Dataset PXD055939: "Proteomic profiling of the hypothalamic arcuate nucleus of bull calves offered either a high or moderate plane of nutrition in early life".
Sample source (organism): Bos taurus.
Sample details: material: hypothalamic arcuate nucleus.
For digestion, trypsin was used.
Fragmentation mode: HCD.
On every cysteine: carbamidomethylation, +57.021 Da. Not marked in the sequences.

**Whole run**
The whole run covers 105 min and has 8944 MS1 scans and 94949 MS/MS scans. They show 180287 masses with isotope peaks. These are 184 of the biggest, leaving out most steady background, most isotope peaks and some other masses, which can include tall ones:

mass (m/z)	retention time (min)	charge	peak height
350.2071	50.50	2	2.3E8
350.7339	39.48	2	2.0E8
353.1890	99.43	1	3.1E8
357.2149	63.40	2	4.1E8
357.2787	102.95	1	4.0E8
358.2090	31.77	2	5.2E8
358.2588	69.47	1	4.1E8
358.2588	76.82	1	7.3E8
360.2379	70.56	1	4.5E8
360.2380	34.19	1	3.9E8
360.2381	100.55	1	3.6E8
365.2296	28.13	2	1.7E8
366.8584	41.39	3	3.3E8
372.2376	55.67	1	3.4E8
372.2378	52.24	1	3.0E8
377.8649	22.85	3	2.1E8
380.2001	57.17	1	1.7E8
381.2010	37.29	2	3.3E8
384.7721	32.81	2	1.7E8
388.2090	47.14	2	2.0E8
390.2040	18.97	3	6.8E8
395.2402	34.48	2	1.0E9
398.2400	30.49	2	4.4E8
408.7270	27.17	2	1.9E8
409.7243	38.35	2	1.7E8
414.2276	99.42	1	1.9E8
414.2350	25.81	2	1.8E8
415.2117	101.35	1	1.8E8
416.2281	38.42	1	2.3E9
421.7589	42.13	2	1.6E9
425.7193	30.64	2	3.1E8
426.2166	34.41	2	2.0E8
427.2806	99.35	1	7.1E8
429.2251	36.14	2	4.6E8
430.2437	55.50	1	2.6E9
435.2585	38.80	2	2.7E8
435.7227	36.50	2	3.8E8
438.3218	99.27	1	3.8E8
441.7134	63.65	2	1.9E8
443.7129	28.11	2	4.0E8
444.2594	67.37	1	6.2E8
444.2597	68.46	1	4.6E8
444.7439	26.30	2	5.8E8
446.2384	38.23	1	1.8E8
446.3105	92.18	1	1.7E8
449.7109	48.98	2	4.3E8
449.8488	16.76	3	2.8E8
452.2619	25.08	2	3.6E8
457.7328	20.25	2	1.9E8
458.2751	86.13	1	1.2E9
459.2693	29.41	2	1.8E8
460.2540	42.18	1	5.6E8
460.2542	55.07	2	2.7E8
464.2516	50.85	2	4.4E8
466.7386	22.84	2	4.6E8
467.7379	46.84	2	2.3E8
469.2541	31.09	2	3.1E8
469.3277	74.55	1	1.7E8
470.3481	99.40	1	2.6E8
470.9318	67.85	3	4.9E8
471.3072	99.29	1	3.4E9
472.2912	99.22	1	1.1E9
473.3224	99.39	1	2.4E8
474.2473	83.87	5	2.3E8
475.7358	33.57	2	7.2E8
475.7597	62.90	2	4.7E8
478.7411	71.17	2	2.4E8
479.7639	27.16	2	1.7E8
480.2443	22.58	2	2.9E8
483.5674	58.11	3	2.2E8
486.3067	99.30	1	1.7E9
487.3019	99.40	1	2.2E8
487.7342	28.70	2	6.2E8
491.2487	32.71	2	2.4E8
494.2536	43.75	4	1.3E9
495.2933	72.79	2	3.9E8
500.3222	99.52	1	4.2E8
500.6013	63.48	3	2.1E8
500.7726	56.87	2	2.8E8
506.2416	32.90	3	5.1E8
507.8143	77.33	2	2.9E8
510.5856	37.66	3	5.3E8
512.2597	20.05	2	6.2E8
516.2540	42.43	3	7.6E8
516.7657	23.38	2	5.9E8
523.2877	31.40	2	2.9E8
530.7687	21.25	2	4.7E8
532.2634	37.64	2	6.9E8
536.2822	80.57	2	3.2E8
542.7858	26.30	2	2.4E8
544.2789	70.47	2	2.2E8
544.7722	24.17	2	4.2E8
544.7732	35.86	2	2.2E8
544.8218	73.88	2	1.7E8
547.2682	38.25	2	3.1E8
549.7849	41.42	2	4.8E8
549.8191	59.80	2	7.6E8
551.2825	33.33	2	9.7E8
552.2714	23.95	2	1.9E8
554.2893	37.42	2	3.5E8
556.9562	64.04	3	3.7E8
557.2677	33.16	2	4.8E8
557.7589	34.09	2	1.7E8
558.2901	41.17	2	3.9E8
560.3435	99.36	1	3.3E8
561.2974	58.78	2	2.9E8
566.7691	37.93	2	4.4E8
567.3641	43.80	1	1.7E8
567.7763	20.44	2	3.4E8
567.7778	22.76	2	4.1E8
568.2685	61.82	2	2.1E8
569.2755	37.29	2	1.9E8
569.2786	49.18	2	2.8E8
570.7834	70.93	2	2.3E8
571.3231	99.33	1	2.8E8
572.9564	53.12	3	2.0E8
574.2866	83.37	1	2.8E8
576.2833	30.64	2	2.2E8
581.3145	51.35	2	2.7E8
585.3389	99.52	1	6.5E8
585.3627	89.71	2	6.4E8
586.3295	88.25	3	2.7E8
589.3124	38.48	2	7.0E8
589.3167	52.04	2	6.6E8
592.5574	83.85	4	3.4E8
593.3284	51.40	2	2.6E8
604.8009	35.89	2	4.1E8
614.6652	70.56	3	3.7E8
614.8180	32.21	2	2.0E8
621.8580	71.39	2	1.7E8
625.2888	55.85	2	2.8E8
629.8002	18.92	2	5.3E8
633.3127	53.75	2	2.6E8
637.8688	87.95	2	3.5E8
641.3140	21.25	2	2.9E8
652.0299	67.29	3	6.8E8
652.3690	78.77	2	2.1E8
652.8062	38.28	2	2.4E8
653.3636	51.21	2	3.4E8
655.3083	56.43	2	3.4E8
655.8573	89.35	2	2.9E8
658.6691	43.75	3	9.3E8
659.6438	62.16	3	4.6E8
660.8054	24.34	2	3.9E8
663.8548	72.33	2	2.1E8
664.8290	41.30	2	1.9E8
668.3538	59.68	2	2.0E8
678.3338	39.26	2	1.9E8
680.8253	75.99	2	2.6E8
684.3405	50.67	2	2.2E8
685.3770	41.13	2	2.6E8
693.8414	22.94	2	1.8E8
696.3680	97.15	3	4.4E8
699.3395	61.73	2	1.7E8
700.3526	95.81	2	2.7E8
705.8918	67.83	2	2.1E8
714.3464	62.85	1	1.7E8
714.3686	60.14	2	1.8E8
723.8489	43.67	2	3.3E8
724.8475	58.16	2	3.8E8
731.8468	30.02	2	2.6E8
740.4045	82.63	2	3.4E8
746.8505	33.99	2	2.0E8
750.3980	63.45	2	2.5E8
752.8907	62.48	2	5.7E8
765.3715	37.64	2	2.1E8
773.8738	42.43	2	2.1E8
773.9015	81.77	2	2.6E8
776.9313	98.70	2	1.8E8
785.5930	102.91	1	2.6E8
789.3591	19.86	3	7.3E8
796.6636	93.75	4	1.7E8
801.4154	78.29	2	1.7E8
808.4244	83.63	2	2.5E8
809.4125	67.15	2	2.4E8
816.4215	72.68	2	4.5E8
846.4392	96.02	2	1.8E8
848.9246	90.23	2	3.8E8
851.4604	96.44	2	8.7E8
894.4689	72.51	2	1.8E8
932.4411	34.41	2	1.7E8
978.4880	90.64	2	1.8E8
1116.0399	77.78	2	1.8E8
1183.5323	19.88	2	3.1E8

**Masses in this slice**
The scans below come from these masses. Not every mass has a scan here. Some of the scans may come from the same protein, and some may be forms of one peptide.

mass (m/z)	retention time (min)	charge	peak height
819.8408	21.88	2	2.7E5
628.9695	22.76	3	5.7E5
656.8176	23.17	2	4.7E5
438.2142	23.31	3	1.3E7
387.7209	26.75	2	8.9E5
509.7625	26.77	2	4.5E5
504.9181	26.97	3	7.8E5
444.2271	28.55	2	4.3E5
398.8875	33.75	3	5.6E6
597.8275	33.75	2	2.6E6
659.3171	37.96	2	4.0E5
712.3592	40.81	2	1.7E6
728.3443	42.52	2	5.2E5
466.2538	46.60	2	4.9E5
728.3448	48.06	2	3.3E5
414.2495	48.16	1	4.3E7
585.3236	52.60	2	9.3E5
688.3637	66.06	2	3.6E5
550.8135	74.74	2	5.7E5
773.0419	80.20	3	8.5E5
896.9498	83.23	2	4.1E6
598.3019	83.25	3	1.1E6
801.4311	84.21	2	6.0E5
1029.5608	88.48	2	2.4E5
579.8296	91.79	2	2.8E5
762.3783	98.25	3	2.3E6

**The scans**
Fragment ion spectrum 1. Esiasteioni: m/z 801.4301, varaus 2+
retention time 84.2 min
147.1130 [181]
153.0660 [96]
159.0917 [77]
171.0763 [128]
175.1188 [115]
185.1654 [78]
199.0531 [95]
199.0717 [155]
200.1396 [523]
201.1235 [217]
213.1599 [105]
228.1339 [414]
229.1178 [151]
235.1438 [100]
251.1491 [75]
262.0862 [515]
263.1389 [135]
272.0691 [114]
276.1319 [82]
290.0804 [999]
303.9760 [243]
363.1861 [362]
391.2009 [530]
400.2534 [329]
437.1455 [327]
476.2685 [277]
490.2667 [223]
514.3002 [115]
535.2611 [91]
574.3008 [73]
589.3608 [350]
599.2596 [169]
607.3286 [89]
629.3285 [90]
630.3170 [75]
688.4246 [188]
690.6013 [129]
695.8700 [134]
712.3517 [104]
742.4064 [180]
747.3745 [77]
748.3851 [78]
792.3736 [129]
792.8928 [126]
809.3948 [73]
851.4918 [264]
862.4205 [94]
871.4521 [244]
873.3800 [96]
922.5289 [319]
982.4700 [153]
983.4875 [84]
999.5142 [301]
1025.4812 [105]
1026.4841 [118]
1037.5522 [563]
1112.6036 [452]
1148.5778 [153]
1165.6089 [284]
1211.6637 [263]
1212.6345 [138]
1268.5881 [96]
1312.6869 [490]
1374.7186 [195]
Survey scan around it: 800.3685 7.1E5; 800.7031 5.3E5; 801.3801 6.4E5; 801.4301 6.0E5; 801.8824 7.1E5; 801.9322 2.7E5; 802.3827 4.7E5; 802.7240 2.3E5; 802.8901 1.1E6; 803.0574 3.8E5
ID: NIYVLQELDNPGVK
Conf.: 0.99
Identified fragments: y1 = 147.1130, a2 = 200.1396, b2 = 228.1339, b3 = 391.2009, y4 = 400.2534, b4 = 490.2667, y5 = 514.3002, y6 = 629.3285, y7 = 742.4064, y8 = 871.4521, y9-NH3 = 982.4700, y9 = 999.5142, y10 = 1112.6036, y11 = 1211.6637, y12 = 1374.7186
Probably co-isolated: CEFQDAYVLLSEK (2+, m/z 801.38): b2 = 290.0804, y3 = 363.1861, y4 = 476.2685, y6 = 688.4246, y7 = 851.4918, y8 = 922.5289, y9 = 1037.5522, y10 = 1165.6089, y11 = 1312.6869

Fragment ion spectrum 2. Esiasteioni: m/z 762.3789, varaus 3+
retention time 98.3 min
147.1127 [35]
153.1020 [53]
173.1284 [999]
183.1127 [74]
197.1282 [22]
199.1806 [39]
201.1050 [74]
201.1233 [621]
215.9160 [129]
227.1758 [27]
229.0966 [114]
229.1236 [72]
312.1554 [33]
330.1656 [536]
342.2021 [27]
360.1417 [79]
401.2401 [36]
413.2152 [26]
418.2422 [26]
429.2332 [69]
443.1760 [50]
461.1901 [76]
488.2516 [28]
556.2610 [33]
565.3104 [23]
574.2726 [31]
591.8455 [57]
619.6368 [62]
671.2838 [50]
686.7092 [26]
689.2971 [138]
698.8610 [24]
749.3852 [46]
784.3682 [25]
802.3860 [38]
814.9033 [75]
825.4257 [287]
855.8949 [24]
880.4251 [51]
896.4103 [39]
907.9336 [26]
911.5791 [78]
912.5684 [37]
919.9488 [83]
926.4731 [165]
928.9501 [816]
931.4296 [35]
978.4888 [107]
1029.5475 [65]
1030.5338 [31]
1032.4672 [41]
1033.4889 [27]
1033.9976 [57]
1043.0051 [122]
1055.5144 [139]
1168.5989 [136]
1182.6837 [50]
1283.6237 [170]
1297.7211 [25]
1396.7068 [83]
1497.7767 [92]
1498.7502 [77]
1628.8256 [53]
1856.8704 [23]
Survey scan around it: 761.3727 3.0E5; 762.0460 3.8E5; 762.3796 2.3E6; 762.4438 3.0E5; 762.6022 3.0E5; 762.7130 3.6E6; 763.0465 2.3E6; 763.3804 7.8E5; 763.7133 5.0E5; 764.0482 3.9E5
ID: TVEVPMMTLDLETPYFRDK
Conf.: 0.99
Identified fragments: y1 = 147.1127, a2 = 173.1284, b2-H2O = 183.1127, internal VP = 197.1282, b2 = 201.1233, b3-H2O = 312.1554, b3 = 330.1656, internal LDL = 342.2021, internal PMM = 360.1417, a4 = 401.2401, y6++ = 413.2152, y3 = 418.2422, b4 = 429.2332, internal PMMT = 461.1901, y4 = 565.3104, internal PMMTL = 574.2726, internal PMMTLD = 689.2971, y11++ = 698.8610, y12++ = 749.3852, y13++ = 814.9033, y6 = 825.4257, y14++ = 880.4251, y15-H2O++ = 919.9488, y7 = 926.4731, y15++ = 928.9501, y16++ = 978.4888, y17-H2O++ = 1033.9976, y17++ = 1043.0051, y8 = 1055.5144, y9 = 1168.5989, y10 = 1283.6237, y11 = 1396.7068, y12 = 1497.7767, y15 = 1856.8704

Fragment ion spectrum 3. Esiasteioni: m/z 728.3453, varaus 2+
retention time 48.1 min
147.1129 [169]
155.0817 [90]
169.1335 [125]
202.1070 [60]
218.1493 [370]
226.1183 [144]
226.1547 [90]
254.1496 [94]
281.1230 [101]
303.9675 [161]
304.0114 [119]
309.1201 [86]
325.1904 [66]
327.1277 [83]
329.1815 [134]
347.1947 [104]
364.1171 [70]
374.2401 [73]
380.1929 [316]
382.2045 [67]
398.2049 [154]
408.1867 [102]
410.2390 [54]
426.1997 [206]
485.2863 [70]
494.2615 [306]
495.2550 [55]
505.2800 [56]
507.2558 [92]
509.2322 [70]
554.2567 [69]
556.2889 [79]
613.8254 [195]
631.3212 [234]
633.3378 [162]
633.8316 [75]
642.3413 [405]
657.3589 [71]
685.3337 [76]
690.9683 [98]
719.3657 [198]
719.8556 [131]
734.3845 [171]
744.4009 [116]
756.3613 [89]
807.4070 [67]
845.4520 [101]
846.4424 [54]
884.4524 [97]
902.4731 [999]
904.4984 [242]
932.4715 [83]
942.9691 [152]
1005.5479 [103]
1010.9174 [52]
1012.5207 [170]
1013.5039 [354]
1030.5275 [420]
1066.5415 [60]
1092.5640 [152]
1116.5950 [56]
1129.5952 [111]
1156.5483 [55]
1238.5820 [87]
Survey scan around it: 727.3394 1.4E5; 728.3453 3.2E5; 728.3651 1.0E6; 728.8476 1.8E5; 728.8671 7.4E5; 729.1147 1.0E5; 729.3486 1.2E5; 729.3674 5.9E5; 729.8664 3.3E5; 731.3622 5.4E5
ID: DTM(ox)STGLTGAMGVAK
Conf.: 0.99
Identified fragments: y1 = 147.1129, y2 = 218.1493, internal GLTG = 329.1815, b3 = 364.1171, y4 = 374.2401, y11-H2O++ = 494.2615, y5 = 505.2800, y7 = 633.3378, y8 = 734.3845, y10 = 904.4984, y11 = 1005.5479, y12 = 1092.5640
Probably co-isolated: GDGPVQGTIHFEAK (2+, m/z 728.37): b4 = 327.1277, y3 = 347.1947, b5 = 426.1997, b6 = 554.2567, y5 = 631.3212, y6 = 744.4009, y7 = 845.4520, y8 = 902.4731, y9 = 1030.5275, y10 = 1129.5952, b12 = 1238.5820

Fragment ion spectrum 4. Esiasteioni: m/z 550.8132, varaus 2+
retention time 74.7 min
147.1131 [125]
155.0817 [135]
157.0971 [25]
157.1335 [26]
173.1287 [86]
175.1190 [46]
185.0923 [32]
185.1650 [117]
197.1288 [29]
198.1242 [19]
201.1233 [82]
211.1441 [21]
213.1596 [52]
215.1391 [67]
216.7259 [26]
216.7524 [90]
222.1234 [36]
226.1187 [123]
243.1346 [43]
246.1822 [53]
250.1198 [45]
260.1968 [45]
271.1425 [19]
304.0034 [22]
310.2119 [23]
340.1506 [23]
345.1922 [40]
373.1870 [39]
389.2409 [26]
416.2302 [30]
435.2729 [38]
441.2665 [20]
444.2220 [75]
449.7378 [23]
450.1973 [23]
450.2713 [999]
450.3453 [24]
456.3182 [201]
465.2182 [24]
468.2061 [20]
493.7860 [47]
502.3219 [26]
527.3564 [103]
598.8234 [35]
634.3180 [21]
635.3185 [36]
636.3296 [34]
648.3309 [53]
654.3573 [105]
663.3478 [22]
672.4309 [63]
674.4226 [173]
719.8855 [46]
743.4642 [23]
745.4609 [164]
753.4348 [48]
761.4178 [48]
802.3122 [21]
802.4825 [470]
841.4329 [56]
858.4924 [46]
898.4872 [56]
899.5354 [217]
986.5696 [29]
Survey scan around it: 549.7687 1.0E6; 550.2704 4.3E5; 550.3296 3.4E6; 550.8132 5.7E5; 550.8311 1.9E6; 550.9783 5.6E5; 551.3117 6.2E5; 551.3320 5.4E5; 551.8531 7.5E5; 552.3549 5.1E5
ID: ELDAGIIELK
Conf.: 0.90
Identified fragments: y1 = 147.1131, a2 = 215.1391, b2 = 243.1346, y2 = 260.1968, b3-H2O = 340.1506, y3 = 389.2409, b5-H2O = 468.2061, y4 = 502.3219, y6 = 672.4309, y7 = 743.4642, b8 = 841.4329, y8 = 858.4924
Probably co-isolated: ISPGAFAPLVK (2+, m/z 550.33): b2 = 201.1233, y2 = 246.1822, y4 = 456.3182, y5 = 527.3564, y6 = 674.4226, y7 = 745.4609, y8 = 802.4825, y9 = 899.5354, y10 = 986.5696

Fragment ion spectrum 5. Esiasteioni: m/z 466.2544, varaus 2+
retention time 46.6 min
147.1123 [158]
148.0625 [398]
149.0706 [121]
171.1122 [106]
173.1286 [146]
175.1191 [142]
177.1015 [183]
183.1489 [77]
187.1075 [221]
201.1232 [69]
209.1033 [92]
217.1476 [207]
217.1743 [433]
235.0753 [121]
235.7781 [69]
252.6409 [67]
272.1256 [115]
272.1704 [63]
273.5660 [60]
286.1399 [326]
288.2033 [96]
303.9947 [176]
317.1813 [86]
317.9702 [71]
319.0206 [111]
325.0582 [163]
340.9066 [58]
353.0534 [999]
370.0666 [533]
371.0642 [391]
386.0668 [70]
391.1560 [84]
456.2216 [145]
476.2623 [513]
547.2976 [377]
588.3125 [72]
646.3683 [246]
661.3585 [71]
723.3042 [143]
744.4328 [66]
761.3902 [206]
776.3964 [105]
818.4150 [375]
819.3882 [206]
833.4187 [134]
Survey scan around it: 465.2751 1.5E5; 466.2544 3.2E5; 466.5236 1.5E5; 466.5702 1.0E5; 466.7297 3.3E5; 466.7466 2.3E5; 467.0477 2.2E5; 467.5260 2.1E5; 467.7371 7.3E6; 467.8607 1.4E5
ID: LGDVAPGFR
Conf.: 0.99
Identified fragments: b2 = 171.1122, y1 = 175.1191, internal GDV = 272.1256, b3 = 286.1399, y4 = 476.2623, y5 = 547.2976, y6 = 646.3683, y7 = 761.3902, y8 = 818.4150

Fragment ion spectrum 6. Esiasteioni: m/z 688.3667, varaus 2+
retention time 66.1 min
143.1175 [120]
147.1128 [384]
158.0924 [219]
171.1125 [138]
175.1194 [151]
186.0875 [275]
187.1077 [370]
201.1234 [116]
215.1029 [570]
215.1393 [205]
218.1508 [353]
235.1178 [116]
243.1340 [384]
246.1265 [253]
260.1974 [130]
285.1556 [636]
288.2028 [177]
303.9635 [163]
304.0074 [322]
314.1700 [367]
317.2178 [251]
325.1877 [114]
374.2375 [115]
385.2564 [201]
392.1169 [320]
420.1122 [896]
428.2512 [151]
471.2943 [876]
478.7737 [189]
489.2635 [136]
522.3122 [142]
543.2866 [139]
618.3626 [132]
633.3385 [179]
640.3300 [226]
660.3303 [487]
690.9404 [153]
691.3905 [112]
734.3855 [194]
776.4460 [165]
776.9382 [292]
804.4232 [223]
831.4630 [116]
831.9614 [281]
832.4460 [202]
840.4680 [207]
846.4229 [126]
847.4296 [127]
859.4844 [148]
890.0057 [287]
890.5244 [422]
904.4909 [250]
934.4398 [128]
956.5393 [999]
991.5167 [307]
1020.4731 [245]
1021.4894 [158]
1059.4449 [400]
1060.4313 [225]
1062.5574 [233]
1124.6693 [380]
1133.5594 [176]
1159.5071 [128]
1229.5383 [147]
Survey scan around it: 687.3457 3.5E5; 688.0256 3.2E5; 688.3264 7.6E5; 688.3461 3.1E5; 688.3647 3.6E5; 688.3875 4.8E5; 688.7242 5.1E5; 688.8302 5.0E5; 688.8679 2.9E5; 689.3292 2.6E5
ID: DVVASGLTGAMGVAK
Conf.: 0.99
Identified fragments: y1 = 147.1128, a2 = 187.1077, y2-NH3 = 201.1234, b2 = 215.1029, y2 = 218.1508, b3 = 314.1700, y3 = 317.2178, y4 = 374.2375, y7 = 633.3385, y8 = 734.3855, y10 = 904.4909, y11 = 991.5167, y12 = 1062.5574

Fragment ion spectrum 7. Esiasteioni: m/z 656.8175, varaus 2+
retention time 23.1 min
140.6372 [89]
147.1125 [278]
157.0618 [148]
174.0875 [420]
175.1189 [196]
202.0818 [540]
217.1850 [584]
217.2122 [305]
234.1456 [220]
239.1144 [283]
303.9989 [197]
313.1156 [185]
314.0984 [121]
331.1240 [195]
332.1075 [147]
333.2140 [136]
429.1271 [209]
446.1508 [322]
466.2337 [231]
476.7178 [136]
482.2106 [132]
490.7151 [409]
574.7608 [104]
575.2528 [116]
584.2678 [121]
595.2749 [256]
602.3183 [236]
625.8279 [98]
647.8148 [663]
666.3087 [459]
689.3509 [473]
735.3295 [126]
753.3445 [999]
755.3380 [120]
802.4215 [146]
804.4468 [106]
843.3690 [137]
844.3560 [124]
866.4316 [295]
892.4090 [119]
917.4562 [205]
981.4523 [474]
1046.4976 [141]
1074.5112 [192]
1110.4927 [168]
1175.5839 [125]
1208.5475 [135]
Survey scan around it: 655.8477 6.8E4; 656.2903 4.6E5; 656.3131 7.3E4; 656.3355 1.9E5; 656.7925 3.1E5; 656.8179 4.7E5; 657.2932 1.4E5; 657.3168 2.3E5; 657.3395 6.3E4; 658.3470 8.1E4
ID: HTEQAEFHVSK
Conf.: 0.99
Identified fragments: y1 = 147.1125, y2 = 234.1456, b2 = 239.1144, y3 = 333.2140, b8-NH3++ = 482.2106, b8++ = 490.7151, b10-H2O++ = 574.7608, b10-NH3++ = 575.2528, parent-H2O++ = 647.8148, b7 = 843.3690, y9 = 1074.5112, y10 = 1175.5839
Probably co-isolated: NSEDLSAETM(ox)AK (2+, m/z 656.29): b2 = 202.0818, b3 = 331.1240, b4 = 446.1508, y4 = 466.2337, y5 = 595.2749, y7 = 753.3445, y8 = 866.4316, y9 = 981.4523

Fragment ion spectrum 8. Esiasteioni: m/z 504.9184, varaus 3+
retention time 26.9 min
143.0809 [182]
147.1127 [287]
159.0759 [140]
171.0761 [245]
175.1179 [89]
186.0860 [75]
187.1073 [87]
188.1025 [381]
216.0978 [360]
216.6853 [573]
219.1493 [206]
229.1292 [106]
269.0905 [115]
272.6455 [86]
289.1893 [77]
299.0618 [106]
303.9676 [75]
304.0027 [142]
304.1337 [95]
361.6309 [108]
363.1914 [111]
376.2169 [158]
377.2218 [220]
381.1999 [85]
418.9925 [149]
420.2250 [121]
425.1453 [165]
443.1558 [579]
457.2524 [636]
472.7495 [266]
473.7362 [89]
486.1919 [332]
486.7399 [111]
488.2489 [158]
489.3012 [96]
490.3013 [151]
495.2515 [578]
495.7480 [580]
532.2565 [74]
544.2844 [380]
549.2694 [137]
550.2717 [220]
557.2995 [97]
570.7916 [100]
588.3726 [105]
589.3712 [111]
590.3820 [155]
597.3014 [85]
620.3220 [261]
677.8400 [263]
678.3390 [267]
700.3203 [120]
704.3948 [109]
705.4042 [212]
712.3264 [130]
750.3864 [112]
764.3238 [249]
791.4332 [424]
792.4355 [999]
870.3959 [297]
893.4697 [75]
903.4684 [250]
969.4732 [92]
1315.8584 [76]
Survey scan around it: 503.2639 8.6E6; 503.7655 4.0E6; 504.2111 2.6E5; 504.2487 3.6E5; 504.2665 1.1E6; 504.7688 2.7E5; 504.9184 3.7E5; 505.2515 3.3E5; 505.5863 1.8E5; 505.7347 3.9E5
ID: GTDVREPDVSPQGR
Conf.: 0.99
Identified fragments: b2 = 159.0759, y1 = 175.1179, y4++ = 229.1292, y5++ = 272.6455, y4 = 457.2524, y5 = 544.2844, y10++ = 570.7916, y11++ = 620.3220, y12++ = 677.8400, y12++ iso1 = 678.3390, b8 = 870.3959

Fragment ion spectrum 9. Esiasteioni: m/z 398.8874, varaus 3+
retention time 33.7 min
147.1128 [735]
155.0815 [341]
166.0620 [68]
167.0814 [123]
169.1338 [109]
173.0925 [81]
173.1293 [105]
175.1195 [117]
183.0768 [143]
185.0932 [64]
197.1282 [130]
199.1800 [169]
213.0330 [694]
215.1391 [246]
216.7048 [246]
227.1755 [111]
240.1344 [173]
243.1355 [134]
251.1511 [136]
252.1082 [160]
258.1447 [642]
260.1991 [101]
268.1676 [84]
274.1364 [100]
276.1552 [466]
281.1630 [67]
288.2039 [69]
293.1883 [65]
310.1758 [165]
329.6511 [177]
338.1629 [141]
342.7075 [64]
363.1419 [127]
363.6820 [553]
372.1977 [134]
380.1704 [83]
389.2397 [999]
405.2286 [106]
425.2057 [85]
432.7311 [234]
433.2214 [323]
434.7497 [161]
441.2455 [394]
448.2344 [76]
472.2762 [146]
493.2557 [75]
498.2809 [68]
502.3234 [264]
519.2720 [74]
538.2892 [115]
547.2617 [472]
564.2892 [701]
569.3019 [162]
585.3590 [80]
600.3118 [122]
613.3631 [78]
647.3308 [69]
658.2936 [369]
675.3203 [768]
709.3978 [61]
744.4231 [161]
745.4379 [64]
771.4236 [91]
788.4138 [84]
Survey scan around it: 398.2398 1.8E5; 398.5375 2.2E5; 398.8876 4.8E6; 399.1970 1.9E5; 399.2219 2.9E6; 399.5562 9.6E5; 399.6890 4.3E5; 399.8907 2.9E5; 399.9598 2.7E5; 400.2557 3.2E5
ID: EAIHNQLLEK
Conf.: 0.99
Identified fragments: y1 = 147.1128, a2 = 173.0925, b2-H2O = 183.0768, internal LL-CO = 199.1800, internal LE-CO = 215.1391, internal LL = 227.1755, internal LE = 243.1355, internal IH = 251.1511, internal HN = 252.1082, y2-H2O = 258.1447, b5-H2O++ = 274.1364, y2 = 276.1552, b6-H2O++ = 338.1629, internal HNQ = 380.1704, y3 = 389.2397, y7-NH3++ = 432.7311, b4-H2O = 433.2214, y7++ = 441.2455, y4 = 502.3234, b5-H2O = 547.2617, b6-H2O = 675.3203, y6 = 744.4231

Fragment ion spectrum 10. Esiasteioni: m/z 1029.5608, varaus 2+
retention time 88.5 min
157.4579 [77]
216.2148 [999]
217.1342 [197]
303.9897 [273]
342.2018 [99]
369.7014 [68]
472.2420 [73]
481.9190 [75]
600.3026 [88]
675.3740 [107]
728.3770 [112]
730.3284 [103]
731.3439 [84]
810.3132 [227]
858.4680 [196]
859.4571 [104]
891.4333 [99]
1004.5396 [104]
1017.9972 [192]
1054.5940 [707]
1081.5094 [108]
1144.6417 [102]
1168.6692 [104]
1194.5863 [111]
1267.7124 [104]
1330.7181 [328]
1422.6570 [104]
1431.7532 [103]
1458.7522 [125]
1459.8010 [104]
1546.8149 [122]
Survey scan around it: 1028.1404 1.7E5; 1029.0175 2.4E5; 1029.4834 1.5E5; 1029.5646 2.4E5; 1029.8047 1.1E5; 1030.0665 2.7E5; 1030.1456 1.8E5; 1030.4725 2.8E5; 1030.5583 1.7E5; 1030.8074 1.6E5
ID: LLDAVDTYIPVPTRDLEK
Conf.: 0.90
Identified fragments: b3 = 342.2018, b7 = 728.3770, y7 = 858.4680, b8 = 891.4333, b9 = 1004.5396, y9 = 1054.5940, y11 = 1330.7181, y13 = 1546.8149

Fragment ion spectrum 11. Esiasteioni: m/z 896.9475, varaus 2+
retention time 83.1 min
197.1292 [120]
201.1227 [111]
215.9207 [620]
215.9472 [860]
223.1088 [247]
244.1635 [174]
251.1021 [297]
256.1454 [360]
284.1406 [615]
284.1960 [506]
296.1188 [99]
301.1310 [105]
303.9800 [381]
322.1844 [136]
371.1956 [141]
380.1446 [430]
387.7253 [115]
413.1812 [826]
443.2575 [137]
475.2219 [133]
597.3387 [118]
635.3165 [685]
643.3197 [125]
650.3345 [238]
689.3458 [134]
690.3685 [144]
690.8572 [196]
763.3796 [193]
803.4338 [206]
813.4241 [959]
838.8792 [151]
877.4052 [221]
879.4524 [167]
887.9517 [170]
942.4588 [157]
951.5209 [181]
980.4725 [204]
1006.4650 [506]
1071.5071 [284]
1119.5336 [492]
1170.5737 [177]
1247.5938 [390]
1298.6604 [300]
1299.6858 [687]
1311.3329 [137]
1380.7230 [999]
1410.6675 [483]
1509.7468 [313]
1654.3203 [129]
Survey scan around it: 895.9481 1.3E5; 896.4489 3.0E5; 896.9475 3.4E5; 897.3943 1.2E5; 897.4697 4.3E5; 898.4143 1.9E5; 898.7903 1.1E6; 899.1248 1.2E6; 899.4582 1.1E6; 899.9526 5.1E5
ID: PWEPLVEEPPASQWK
Conf.: 0.90
Identified fragments: a2 = 256.1454, b2 = 284.1406, b3 = 413.1812, y12++ = 690.8572, y7 = 813.4241, parent-H2O++ = 887.9517, y8 = 942.4588, b8 = 980.4725, y9 = 1071.5071, y10 = 1170.5737, y12 = 1380.7230, y13 = 1509.7468

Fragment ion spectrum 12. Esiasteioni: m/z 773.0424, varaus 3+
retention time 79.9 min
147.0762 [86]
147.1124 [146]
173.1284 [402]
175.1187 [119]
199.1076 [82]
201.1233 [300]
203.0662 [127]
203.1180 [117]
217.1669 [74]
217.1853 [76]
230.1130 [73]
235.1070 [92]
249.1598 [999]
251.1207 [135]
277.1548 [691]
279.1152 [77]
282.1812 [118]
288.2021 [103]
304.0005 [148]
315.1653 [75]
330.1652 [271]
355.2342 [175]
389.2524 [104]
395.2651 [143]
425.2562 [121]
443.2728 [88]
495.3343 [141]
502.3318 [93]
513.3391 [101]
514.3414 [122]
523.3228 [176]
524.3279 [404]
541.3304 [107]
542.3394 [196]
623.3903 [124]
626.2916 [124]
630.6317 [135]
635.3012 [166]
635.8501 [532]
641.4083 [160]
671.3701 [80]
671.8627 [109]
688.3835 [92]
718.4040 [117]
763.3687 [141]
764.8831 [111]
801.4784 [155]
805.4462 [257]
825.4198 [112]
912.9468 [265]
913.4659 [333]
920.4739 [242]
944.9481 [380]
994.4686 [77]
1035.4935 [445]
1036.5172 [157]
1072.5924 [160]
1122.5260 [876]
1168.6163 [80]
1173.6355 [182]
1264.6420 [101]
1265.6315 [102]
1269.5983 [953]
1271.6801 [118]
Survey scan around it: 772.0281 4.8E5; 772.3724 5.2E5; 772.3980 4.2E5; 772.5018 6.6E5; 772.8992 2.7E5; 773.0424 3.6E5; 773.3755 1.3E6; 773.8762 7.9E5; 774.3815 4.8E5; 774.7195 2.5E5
Compared with scan 2, the neutral mass is about 31.99 Da heavier. The peaks in common include that scan's b2, b3, y1, y6 and y9. Moved by the same mass, divided by the ion's charge: scan 2's y15++ to 944.9481, y16++ to 994.4686.
ID: TVEVPM(ox)M(ox)TLDLETPYFRDK
Conf.: 0.90
Identified fragments: y1 = 147.1124, a2 = 173.1284, b2 = 201.1233, b3 = 330.1652, y6 = 825.4198, y15-CH4SO++ = 912.9468, y15++ = 944.9481, y16++ = 994.4686, y9 = 1168.6163, y10-H2O = 1265.6315
Probably co-isolated: YLFSDDSSELTIR (2+, m/z 773.38): y1 = 175.1187, b2 = 277.1548, y2 = 288.2021, y3 = 389.2524, y4 = 502.3318, y6 = 718.4040, y9 = 1035.4935, y10 = 1122.5260, y11 = 1269.5983

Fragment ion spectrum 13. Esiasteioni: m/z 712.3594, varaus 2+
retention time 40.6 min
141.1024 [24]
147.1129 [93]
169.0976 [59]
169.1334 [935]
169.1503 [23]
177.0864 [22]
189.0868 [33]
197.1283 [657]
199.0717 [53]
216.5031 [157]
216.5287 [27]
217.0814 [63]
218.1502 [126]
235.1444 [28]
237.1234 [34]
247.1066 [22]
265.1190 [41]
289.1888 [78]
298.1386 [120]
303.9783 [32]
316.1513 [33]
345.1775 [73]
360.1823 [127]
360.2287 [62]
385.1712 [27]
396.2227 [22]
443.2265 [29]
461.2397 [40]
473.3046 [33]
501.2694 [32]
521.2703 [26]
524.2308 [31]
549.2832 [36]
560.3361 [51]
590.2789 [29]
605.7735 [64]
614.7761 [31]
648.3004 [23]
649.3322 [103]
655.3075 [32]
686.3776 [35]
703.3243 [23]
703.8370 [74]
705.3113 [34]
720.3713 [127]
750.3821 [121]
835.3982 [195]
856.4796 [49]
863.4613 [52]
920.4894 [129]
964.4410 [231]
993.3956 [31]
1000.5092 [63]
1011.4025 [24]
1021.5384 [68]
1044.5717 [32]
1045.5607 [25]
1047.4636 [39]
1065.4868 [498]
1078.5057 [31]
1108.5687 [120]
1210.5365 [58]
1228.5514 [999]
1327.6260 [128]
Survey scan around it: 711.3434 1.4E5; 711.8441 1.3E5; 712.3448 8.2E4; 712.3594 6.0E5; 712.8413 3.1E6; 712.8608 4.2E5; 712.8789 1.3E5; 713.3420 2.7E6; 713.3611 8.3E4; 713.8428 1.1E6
ID: DTVSTGLTGAM(ox)GVAK
Conf.: 0.99
Identified fragments: y1 = 147.1129, a2 = 189.0868, b2-H2O = 199.0717, b2 = 217.0814, y2 = 218.1502, b3-H2O = 298.1386, b3 = 316.1513, b4-H2O = 385.1712, y5 = 521.2703, y7 = 649.3322, parent-NH3++ = 703.8370, y8 = 750.3821, y9 = 863.4613, y10 = 920.4894, y11 = 1021.5384, y12-CH4SO = 1044.5717, y12 = 1108.5687

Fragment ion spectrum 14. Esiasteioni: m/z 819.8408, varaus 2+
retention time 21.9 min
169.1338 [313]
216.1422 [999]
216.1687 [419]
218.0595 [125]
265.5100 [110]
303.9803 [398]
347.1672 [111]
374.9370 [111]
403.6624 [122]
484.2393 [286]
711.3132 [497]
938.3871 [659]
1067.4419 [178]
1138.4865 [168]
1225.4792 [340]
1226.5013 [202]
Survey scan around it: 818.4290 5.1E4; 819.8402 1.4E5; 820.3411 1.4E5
ID: GCPVSAEPSDSTCGSK
Conf.: 0.90
Identified fragments: b2 = 218.0595, internal PVSAE = 484.2393, y14++ = 711.3132, y9 = 938.3871, y10 = 1067.4419, y11 = 1138.4865, y12 = 1225.4792

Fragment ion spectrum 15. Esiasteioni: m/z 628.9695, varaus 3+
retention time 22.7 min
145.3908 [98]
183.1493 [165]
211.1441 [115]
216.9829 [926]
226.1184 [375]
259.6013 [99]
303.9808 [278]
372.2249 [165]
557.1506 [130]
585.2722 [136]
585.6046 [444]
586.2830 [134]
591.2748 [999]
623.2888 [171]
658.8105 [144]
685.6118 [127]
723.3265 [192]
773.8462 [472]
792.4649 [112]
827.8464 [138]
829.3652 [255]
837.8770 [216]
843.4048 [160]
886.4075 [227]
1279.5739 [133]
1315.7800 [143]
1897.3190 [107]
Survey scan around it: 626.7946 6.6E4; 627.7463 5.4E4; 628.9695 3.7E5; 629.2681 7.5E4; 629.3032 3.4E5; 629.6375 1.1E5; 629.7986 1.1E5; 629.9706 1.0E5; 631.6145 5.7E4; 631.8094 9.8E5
ID: LPQTETEGADEGREPQK
Conf.: 0.90
Identified fragments: a2 = 183.1493, b2 = 211.1441, y3 = 372.2249, y16+++ = 591.2748, parent-NH3+++ = 623.2888, y12++ = 658.8105, y13++ = 723.3265, y14++ = 773.8462, y15-NH3++ = 829.3652, y15++ = 837.8770, y16++ = 886.4075

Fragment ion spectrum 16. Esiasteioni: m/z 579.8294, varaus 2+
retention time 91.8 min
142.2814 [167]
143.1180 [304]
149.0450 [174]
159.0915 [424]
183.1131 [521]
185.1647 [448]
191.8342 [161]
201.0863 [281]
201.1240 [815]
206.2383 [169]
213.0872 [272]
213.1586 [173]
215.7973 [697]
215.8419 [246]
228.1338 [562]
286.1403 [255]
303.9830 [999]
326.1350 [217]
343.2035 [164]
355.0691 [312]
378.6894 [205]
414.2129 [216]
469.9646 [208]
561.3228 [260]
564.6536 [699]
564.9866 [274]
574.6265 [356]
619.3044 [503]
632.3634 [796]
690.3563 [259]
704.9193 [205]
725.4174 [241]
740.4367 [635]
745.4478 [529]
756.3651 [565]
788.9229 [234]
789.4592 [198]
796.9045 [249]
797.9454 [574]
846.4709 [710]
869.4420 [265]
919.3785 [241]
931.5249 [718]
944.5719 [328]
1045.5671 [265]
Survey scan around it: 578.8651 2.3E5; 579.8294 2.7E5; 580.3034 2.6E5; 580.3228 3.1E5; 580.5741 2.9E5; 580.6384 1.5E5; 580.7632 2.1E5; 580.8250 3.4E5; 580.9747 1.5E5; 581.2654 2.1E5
ID: INWLADVSLK
Conf.: 0.99
Identified fragments: imm(W) = 159.0915, b2 = 228.1338, internal ADV = 286.1403, b3 = 414.2129, y5 = 561.3228, y6 = 632.3634, y7 = 745.4478, y8 = 931.5249, y9 = 1045.5671

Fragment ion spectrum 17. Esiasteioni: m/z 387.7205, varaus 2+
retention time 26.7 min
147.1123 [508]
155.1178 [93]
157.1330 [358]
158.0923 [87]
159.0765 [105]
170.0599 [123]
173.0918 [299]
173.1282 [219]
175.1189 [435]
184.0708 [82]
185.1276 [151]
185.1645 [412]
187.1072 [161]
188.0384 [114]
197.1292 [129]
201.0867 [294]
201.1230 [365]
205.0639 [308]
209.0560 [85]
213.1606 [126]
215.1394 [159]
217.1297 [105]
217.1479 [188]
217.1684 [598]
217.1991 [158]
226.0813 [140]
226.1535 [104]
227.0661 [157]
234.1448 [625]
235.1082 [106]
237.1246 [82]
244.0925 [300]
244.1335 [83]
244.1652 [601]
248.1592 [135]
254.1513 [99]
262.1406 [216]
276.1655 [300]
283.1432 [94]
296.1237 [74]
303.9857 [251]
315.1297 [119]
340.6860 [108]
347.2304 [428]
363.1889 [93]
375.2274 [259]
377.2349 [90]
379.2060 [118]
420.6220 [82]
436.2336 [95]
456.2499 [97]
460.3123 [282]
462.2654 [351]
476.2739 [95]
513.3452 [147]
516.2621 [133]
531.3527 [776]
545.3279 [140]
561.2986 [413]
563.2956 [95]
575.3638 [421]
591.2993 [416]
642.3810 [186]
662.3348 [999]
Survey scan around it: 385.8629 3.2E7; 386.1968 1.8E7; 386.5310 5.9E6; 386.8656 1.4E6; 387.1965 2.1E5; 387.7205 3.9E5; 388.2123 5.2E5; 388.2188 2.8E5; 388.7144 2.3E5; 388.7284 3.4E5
ID: DQALLSK
Conf.: 0.98
Identified fragments: y1 = 147.1123, b2-H2O = 226.0813, b2-NH3 = 227.0661, y2 = 234.1448, b2 = 244.0925, b3 = 315.1297, y3 = 347.2304, parent-NH3++ = 379.2060, y4 = 460.3123, y5 = 531.3527, y6-NH3 = 642.3810
Probably co-isolated: LADLDTK (2+, m/z 388.21): b2 = 185.1276, y2 = 248.1592, y3 = 363.1889, y4 = 476.2739, y5 = 591.2993, y6 = 662.3348

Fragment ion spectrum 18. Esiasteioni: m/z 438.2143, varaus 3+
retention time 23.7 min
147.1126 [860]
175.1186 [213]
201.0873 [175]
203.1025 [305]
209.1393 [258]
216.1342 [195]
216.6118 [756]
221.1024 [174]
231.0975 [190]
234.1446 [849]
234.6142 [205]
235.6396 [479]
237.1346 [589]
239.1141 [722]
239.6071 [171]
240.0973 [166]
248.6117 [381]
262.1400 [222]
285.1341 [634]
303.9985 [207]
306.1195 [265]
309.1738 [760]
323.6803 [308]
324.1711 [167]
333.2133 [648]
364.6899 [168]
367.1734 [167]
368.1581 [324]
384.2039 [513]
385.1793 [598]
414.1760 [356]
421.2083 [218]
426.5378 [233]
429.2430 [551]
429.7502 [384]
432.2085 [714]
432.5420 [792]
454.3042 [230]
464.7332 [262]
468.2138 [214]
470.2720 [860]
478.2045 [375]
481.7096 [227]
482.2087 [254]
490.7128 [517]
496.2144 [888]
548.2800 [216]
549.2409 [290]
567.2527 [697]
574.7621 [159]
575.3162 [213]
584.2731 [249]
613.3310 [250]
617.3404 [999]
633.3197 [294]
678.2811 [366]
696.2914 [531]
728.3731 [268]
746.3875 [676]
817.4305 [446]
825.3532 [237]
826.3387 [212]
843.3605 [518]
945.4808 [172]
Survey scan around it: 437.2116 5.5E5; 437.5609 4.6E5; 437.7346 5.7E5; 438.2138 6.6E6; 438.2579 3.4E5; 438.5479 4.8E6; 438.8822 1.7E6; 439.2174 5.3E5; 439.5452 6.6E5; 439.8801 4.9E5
The same neutral mass as scan 7, in a different charge state. Shared peaks include that scan's b2, b7, b8++, y1, y2 and y3.
ID: HTEQAEFHVSK
Conf.: 0.99
Identified fragments: y1 = 147.1126, internal AE = 201.0873, internal TE-CO = 203.1025, internal HV-CO = 209.1393, y2-H2O = 216.1342, b2-H2O = 221.1024, internal TE = 231.0975, y2 = 234.1446, y4++ = 235.6396, internal HV = 237.1346, b2 = 239.1141, b4-H2O++ = 239.6071, b4-NH3++ = 240.0973, b4++ = 248.6117, internal FH = 285.1341, y5++ = 309.1738, y3 = 333.2133, y6-H2O++ = 364.6899, b3 = 368.1581, internal FHV = 384.2039, internal EFH = 414.1760, parent-H2O+++ = 432.2085, parent-NH3+++ = 432.5420, y8-NH3++ = 464.7332, y4 = 470.2720, b4-H2O = 478.2045, b8-H2O++ = 481.7096, b8-H2O++ iso1 = 482.2087, b8++ = 490.7128, b4 = 496.2144, b5-H2O = 549.2409, b5 = 567.2527, b10-H2O++ = 574.7621, y5 = 617.3404, b6-H2O = 678.2811, b6 = 696.2914, y6-H2O = 728.3731, y6 = 746.3875, b7-H2O = 825.3532, b7-NH3 = 826.3387, b7 = 843.3605, y8 = 945.4808

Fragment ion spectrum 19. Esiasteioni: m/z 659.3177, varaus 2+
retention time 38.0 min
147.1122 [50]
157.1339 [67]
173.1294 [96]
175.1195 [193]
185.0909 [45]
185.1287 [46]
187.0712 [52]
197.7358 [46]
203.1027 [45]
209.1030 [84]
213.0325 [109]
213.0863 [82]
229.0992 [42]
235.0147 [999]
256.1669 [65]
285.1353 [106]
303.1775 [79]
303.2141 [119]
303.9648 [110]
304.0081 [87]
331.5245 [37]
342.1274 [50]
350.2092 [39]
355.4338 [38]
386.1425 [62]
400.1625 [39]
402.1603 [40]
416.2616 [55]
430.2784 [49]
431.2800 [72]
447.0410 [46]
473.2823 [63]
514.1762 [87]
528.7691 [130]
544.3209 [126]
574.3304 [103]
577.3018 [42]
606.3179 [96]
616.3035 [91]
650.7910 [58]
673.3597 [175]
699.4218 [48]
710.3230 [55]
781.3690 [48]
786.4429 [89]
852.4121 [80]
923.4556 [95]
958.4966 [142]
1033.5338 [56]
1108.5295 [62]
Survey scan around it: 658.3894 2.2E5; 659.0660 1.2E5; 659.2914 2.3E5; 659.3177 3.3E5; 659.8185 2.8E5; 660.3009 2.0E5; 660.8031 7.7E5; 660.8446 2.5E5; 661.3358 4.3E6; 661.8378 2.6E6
ID: ETEGDLEQLQR
Conf.: 0.99
Identified fragments: y1 = 175.1195, a2 = 203.1027, b2-H2O = 213.0863, y2 = 303.1775, b3-H2O = 342.1274, y3 = 416.2616, b5-H2O = 514.1762, y4 = 544.3209, y5 = 673.3597, y6 = 786.4429, y8 = 958.4966

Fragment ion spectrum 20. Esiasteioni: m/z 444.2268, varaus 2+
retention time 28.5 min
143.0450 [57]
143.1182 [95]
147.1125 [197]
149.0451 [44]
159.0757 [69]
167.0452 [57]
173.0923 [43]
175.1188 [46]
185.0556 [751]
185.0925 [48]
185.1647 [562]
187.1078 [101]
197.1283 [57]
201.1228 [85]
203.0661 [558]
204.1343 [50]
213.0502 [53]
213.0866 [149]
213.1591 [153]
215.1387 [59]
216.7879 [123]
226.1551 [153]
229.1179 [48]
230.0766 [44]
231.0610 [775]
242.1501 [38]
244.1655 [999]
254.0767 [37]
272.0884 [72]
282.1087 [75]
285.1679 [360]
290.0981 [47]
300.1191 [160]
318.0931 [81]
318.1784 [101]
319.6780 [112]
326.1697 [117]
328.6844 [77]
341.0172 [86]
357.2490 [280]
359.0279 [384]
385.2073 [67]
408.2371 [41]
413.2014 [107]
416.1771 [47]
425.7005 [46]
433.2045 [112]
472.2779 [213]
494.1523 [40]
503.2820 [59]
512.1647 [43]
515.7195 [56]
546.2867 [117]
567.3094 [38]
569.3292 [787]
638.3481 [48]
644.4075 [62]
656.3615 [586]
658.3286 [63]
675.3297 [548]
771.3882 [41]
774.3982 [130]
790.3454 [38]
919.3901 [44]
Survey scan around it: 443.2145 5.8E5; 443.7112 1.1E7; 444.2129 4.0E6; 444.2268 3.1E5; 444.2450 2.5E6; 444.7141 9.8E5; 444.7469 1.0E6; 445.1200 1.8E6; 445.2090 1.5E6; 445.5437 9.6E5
ID: GATGEDLPK
Conf.: 0.99
Identified fragments: y1 = 147.1125, y2-H2O = 226.1551, y2 = 244.1655, y3 = 357.2490, b5 = 416.1771, y4 = 472.2779

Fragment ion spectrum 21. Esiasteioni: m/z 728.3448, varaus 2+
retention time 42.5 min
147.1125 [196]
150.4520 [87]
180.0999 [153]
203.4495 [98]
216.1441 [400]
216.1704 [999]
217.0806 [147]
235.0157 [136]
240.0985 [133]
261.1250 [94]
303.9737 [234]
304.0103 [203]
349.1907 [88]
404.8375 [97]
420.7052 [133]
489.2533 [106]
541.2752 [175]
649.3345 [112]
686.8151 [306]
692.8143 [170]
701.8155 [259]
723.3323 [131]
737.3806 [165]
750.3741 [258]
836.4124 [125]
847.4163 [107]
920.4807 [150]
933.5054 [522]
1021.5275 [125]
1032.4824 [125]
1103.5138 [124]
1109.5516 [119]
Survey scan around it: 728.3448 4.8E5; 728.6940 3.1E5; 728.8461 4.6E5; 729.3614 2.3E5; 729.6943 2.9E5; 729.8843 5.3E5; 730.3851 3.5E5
ID: DTMSTGLTGAM(ox)GVAK
Conf.: 0.90
Identified fragments: y1 = 147.1125, b2 = 217.0806, y7 = 649.3345, y8 = 750.3741, y10 = 920.4807, y11 = 1021.5275

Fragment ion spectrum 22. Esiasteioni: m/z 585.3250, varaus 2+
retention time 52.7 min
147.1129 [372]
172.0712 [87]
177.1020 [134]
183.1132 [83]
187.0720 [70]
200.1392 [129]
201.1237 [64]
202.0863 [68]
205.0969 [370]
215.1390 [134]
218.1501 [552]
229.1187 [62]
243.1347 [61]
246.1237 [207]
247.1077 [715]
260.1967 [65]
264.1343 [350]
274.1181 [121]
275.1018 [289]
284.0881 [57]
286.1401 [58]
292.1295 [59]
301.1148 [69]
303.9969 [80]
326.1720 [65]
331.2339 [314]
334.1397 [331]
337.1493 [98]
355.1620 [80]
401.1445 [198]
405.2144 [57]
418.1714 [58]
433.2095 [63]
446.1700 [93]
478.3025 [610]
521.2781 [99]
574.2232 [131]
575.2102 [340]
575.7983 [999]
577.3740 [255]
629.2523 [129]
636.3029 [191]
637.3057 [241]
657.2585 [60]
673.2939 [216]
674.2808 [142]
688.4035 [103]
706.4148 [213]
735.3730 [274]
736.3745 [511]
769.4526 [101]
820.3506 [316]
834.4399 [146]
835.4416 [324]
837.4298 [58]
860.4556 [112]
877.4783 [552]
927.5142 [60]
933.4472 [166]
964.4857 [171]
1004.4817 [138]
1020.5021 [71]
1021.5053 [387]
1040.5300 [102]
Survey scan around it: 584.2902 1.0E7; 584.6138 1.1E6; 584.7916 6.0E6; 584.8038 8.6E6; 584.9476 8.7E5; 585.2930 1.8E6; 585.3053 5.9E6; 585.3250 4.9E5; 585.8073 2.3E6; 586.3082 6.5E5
ID: ELASPVSPELK
Conf.: 0.90
Identified fragments: y1 = 147.1129, a2 = 215.1390, b2 = 243.1347, y2 = 260.1967, y7 = 769.4526, y9 = 927.5142
Probably co-isolated: QYGNEVFLAK (2+, m/z 584.80): y2 = 218.1501, b2 = 292.1295, y3 = 331.2339, y4 = 478.3025, y5 = 577.3740, y6 = 706.4148, y8 = 877.4783

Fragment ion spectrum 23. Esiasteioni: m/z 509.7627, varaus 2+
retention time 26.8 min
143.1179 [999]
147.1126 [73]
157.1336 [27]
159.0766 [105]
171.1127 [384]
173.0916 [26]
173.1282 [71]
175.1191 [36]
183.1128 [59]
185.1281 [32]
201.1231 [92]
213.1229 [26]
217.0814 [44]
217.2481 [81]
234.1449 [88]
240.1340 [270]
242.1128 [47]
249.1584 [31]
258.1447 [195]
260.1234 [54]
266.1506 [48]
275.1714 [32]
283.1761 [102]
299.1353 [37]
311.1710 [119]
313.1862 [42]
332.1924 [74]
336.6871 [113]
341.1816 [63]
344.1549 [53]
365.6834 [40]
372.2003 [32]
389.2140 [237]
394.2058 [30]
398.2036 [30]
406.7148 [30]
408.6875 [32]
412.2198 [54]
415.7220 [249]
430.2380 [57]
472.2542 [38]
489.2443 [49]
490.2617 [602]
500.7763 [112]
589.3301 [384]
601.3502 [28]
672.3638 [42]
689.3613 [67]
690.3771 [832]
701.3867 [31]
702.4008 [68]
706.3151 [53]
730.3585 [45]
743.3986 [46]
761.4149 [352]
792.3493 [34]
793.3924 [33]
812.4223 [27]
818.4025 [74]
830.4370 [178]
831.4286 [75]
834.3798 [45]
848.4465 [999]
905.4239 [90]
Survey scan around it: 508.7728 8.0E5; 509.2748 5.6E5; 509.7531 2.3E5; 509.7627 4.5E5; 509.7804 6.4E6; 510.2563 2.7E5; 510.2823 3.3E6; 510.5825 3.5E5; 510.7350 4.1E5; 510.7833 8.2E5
ID: LSESLEQGR
Conf.: 0.75
Identified fragments: a2 = 173.1282, y1 = 175.1191, b2-H2O = 183.1128, b2 = 201.1231, y4 = 489.2443, y6 = 689.3613, y7 = 818.4025, y8 = 905.4239
Probably co-isolated: GLSATVTGGQK (2+, m/z 509.78): y1 = 147.1126, b2 = 171.1127, b3 = 258.1447, y2 = 275.1714, y3 = 332.1924, y4 = 389.2140, y5 = 490.2617, y6 = 589.3301, y7 = 690.3771, y8 = 761.4149, y9 = 848.4465

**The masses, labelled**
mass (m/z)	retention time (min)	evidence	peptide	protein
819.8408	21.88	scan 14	GCPVSAEPSDSTCGSK	HCCS
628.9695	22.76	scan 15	LPQTETEGADEGREPQK	UBR4
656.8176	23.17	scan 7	HTEQAEFHVSK	SERPINA3-5
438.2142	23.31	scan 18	HTEQAEFHVSK	SERPINA3-5
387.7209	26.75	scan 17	DQALLSK	UBR4
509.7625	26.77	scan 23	LSESLEQGR (uncertain)	SYNE1, if the peptide is right
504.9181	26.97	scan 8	GTDVREPDVSPQGR	MRC2
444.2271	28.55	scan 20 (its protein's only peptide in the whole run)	GATGEDLPK	ZBTB3 (rests on one peptide)
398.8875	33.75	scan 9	EAIHNQLLEK	PFDN1
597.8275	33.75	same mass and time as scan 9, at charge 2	EAIHNQLLEK	PFDN1
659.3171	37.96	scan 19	ETEGDLEQLQR	SYNE1
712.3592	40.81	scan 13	DTVSTGLTGAM(ox)GVAK	PLIN4
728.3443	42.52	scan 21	DTMSTGLTGAM(ox)GVAK	PLIN4
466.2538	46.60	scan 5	LGDVAPGFR	PLIN4
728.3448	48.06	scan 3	DTM(ox)STGLTGAMGVAK	PLIN4
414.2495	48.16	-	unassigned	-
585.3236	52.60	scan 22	ELASPVSPELK	UBR4
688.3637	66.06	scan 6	DVVASGLTGAMGVAK	PLIN4
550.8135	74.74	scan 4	ELDAGIIELK	SYNE1
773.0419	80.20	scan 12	TVEVPM(ox)M(ox)TLDLETPYFRDK	SERPINA3-5
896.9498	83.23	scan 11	PWEPLVEEPPASQWK	NDUFA5
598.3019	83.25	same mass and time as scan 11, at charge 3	PWEPLVEEPPASQWK	NDUFA5
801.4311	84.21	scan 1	NIYVLQELDNPGVK	XRCC6
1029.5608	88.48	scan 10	LLDAVDTYIPVPTRDLEK	TUFM
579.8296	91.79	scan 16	INWLADVSLK	MLYCD
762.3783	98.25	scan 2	TVEVPMMTLDLETPYFRDK	SERPINA3-5

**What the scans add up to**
- Scans 2, 7, 12 and 18: 2 peptides of Serpin A3-5 (SERPINA3-5, A2I7N1). These scans cover residues 219-229 and 232-250 of its 411 residues.
- Scans 3, 5, 6, 13 and 21: 4 peptides of Perilipin-4 (PLIN4, A0A3Q1LS93). These scans cover residues 302-316, 467-481, 830-844 and 1535-1543 of its 1707 residues.
- Scans 4 and 19: 2 peptides of Spectrin repeat containing nuclear envelope protein 1 (SYNE1, F1MXF3). These scans cover residues 757-766 and 2680-2690 of its 2931 residues. Scan 23 may belong here too.
- Scans 15, 17 and 22: 3 peptides of Ubiquitin protein ligase E3 component n-recognin 4 (UBR4, A0AAA9TU63). These scans cover residues 242-252, 2609-2615 and 2661-2677 of its 5248 residues.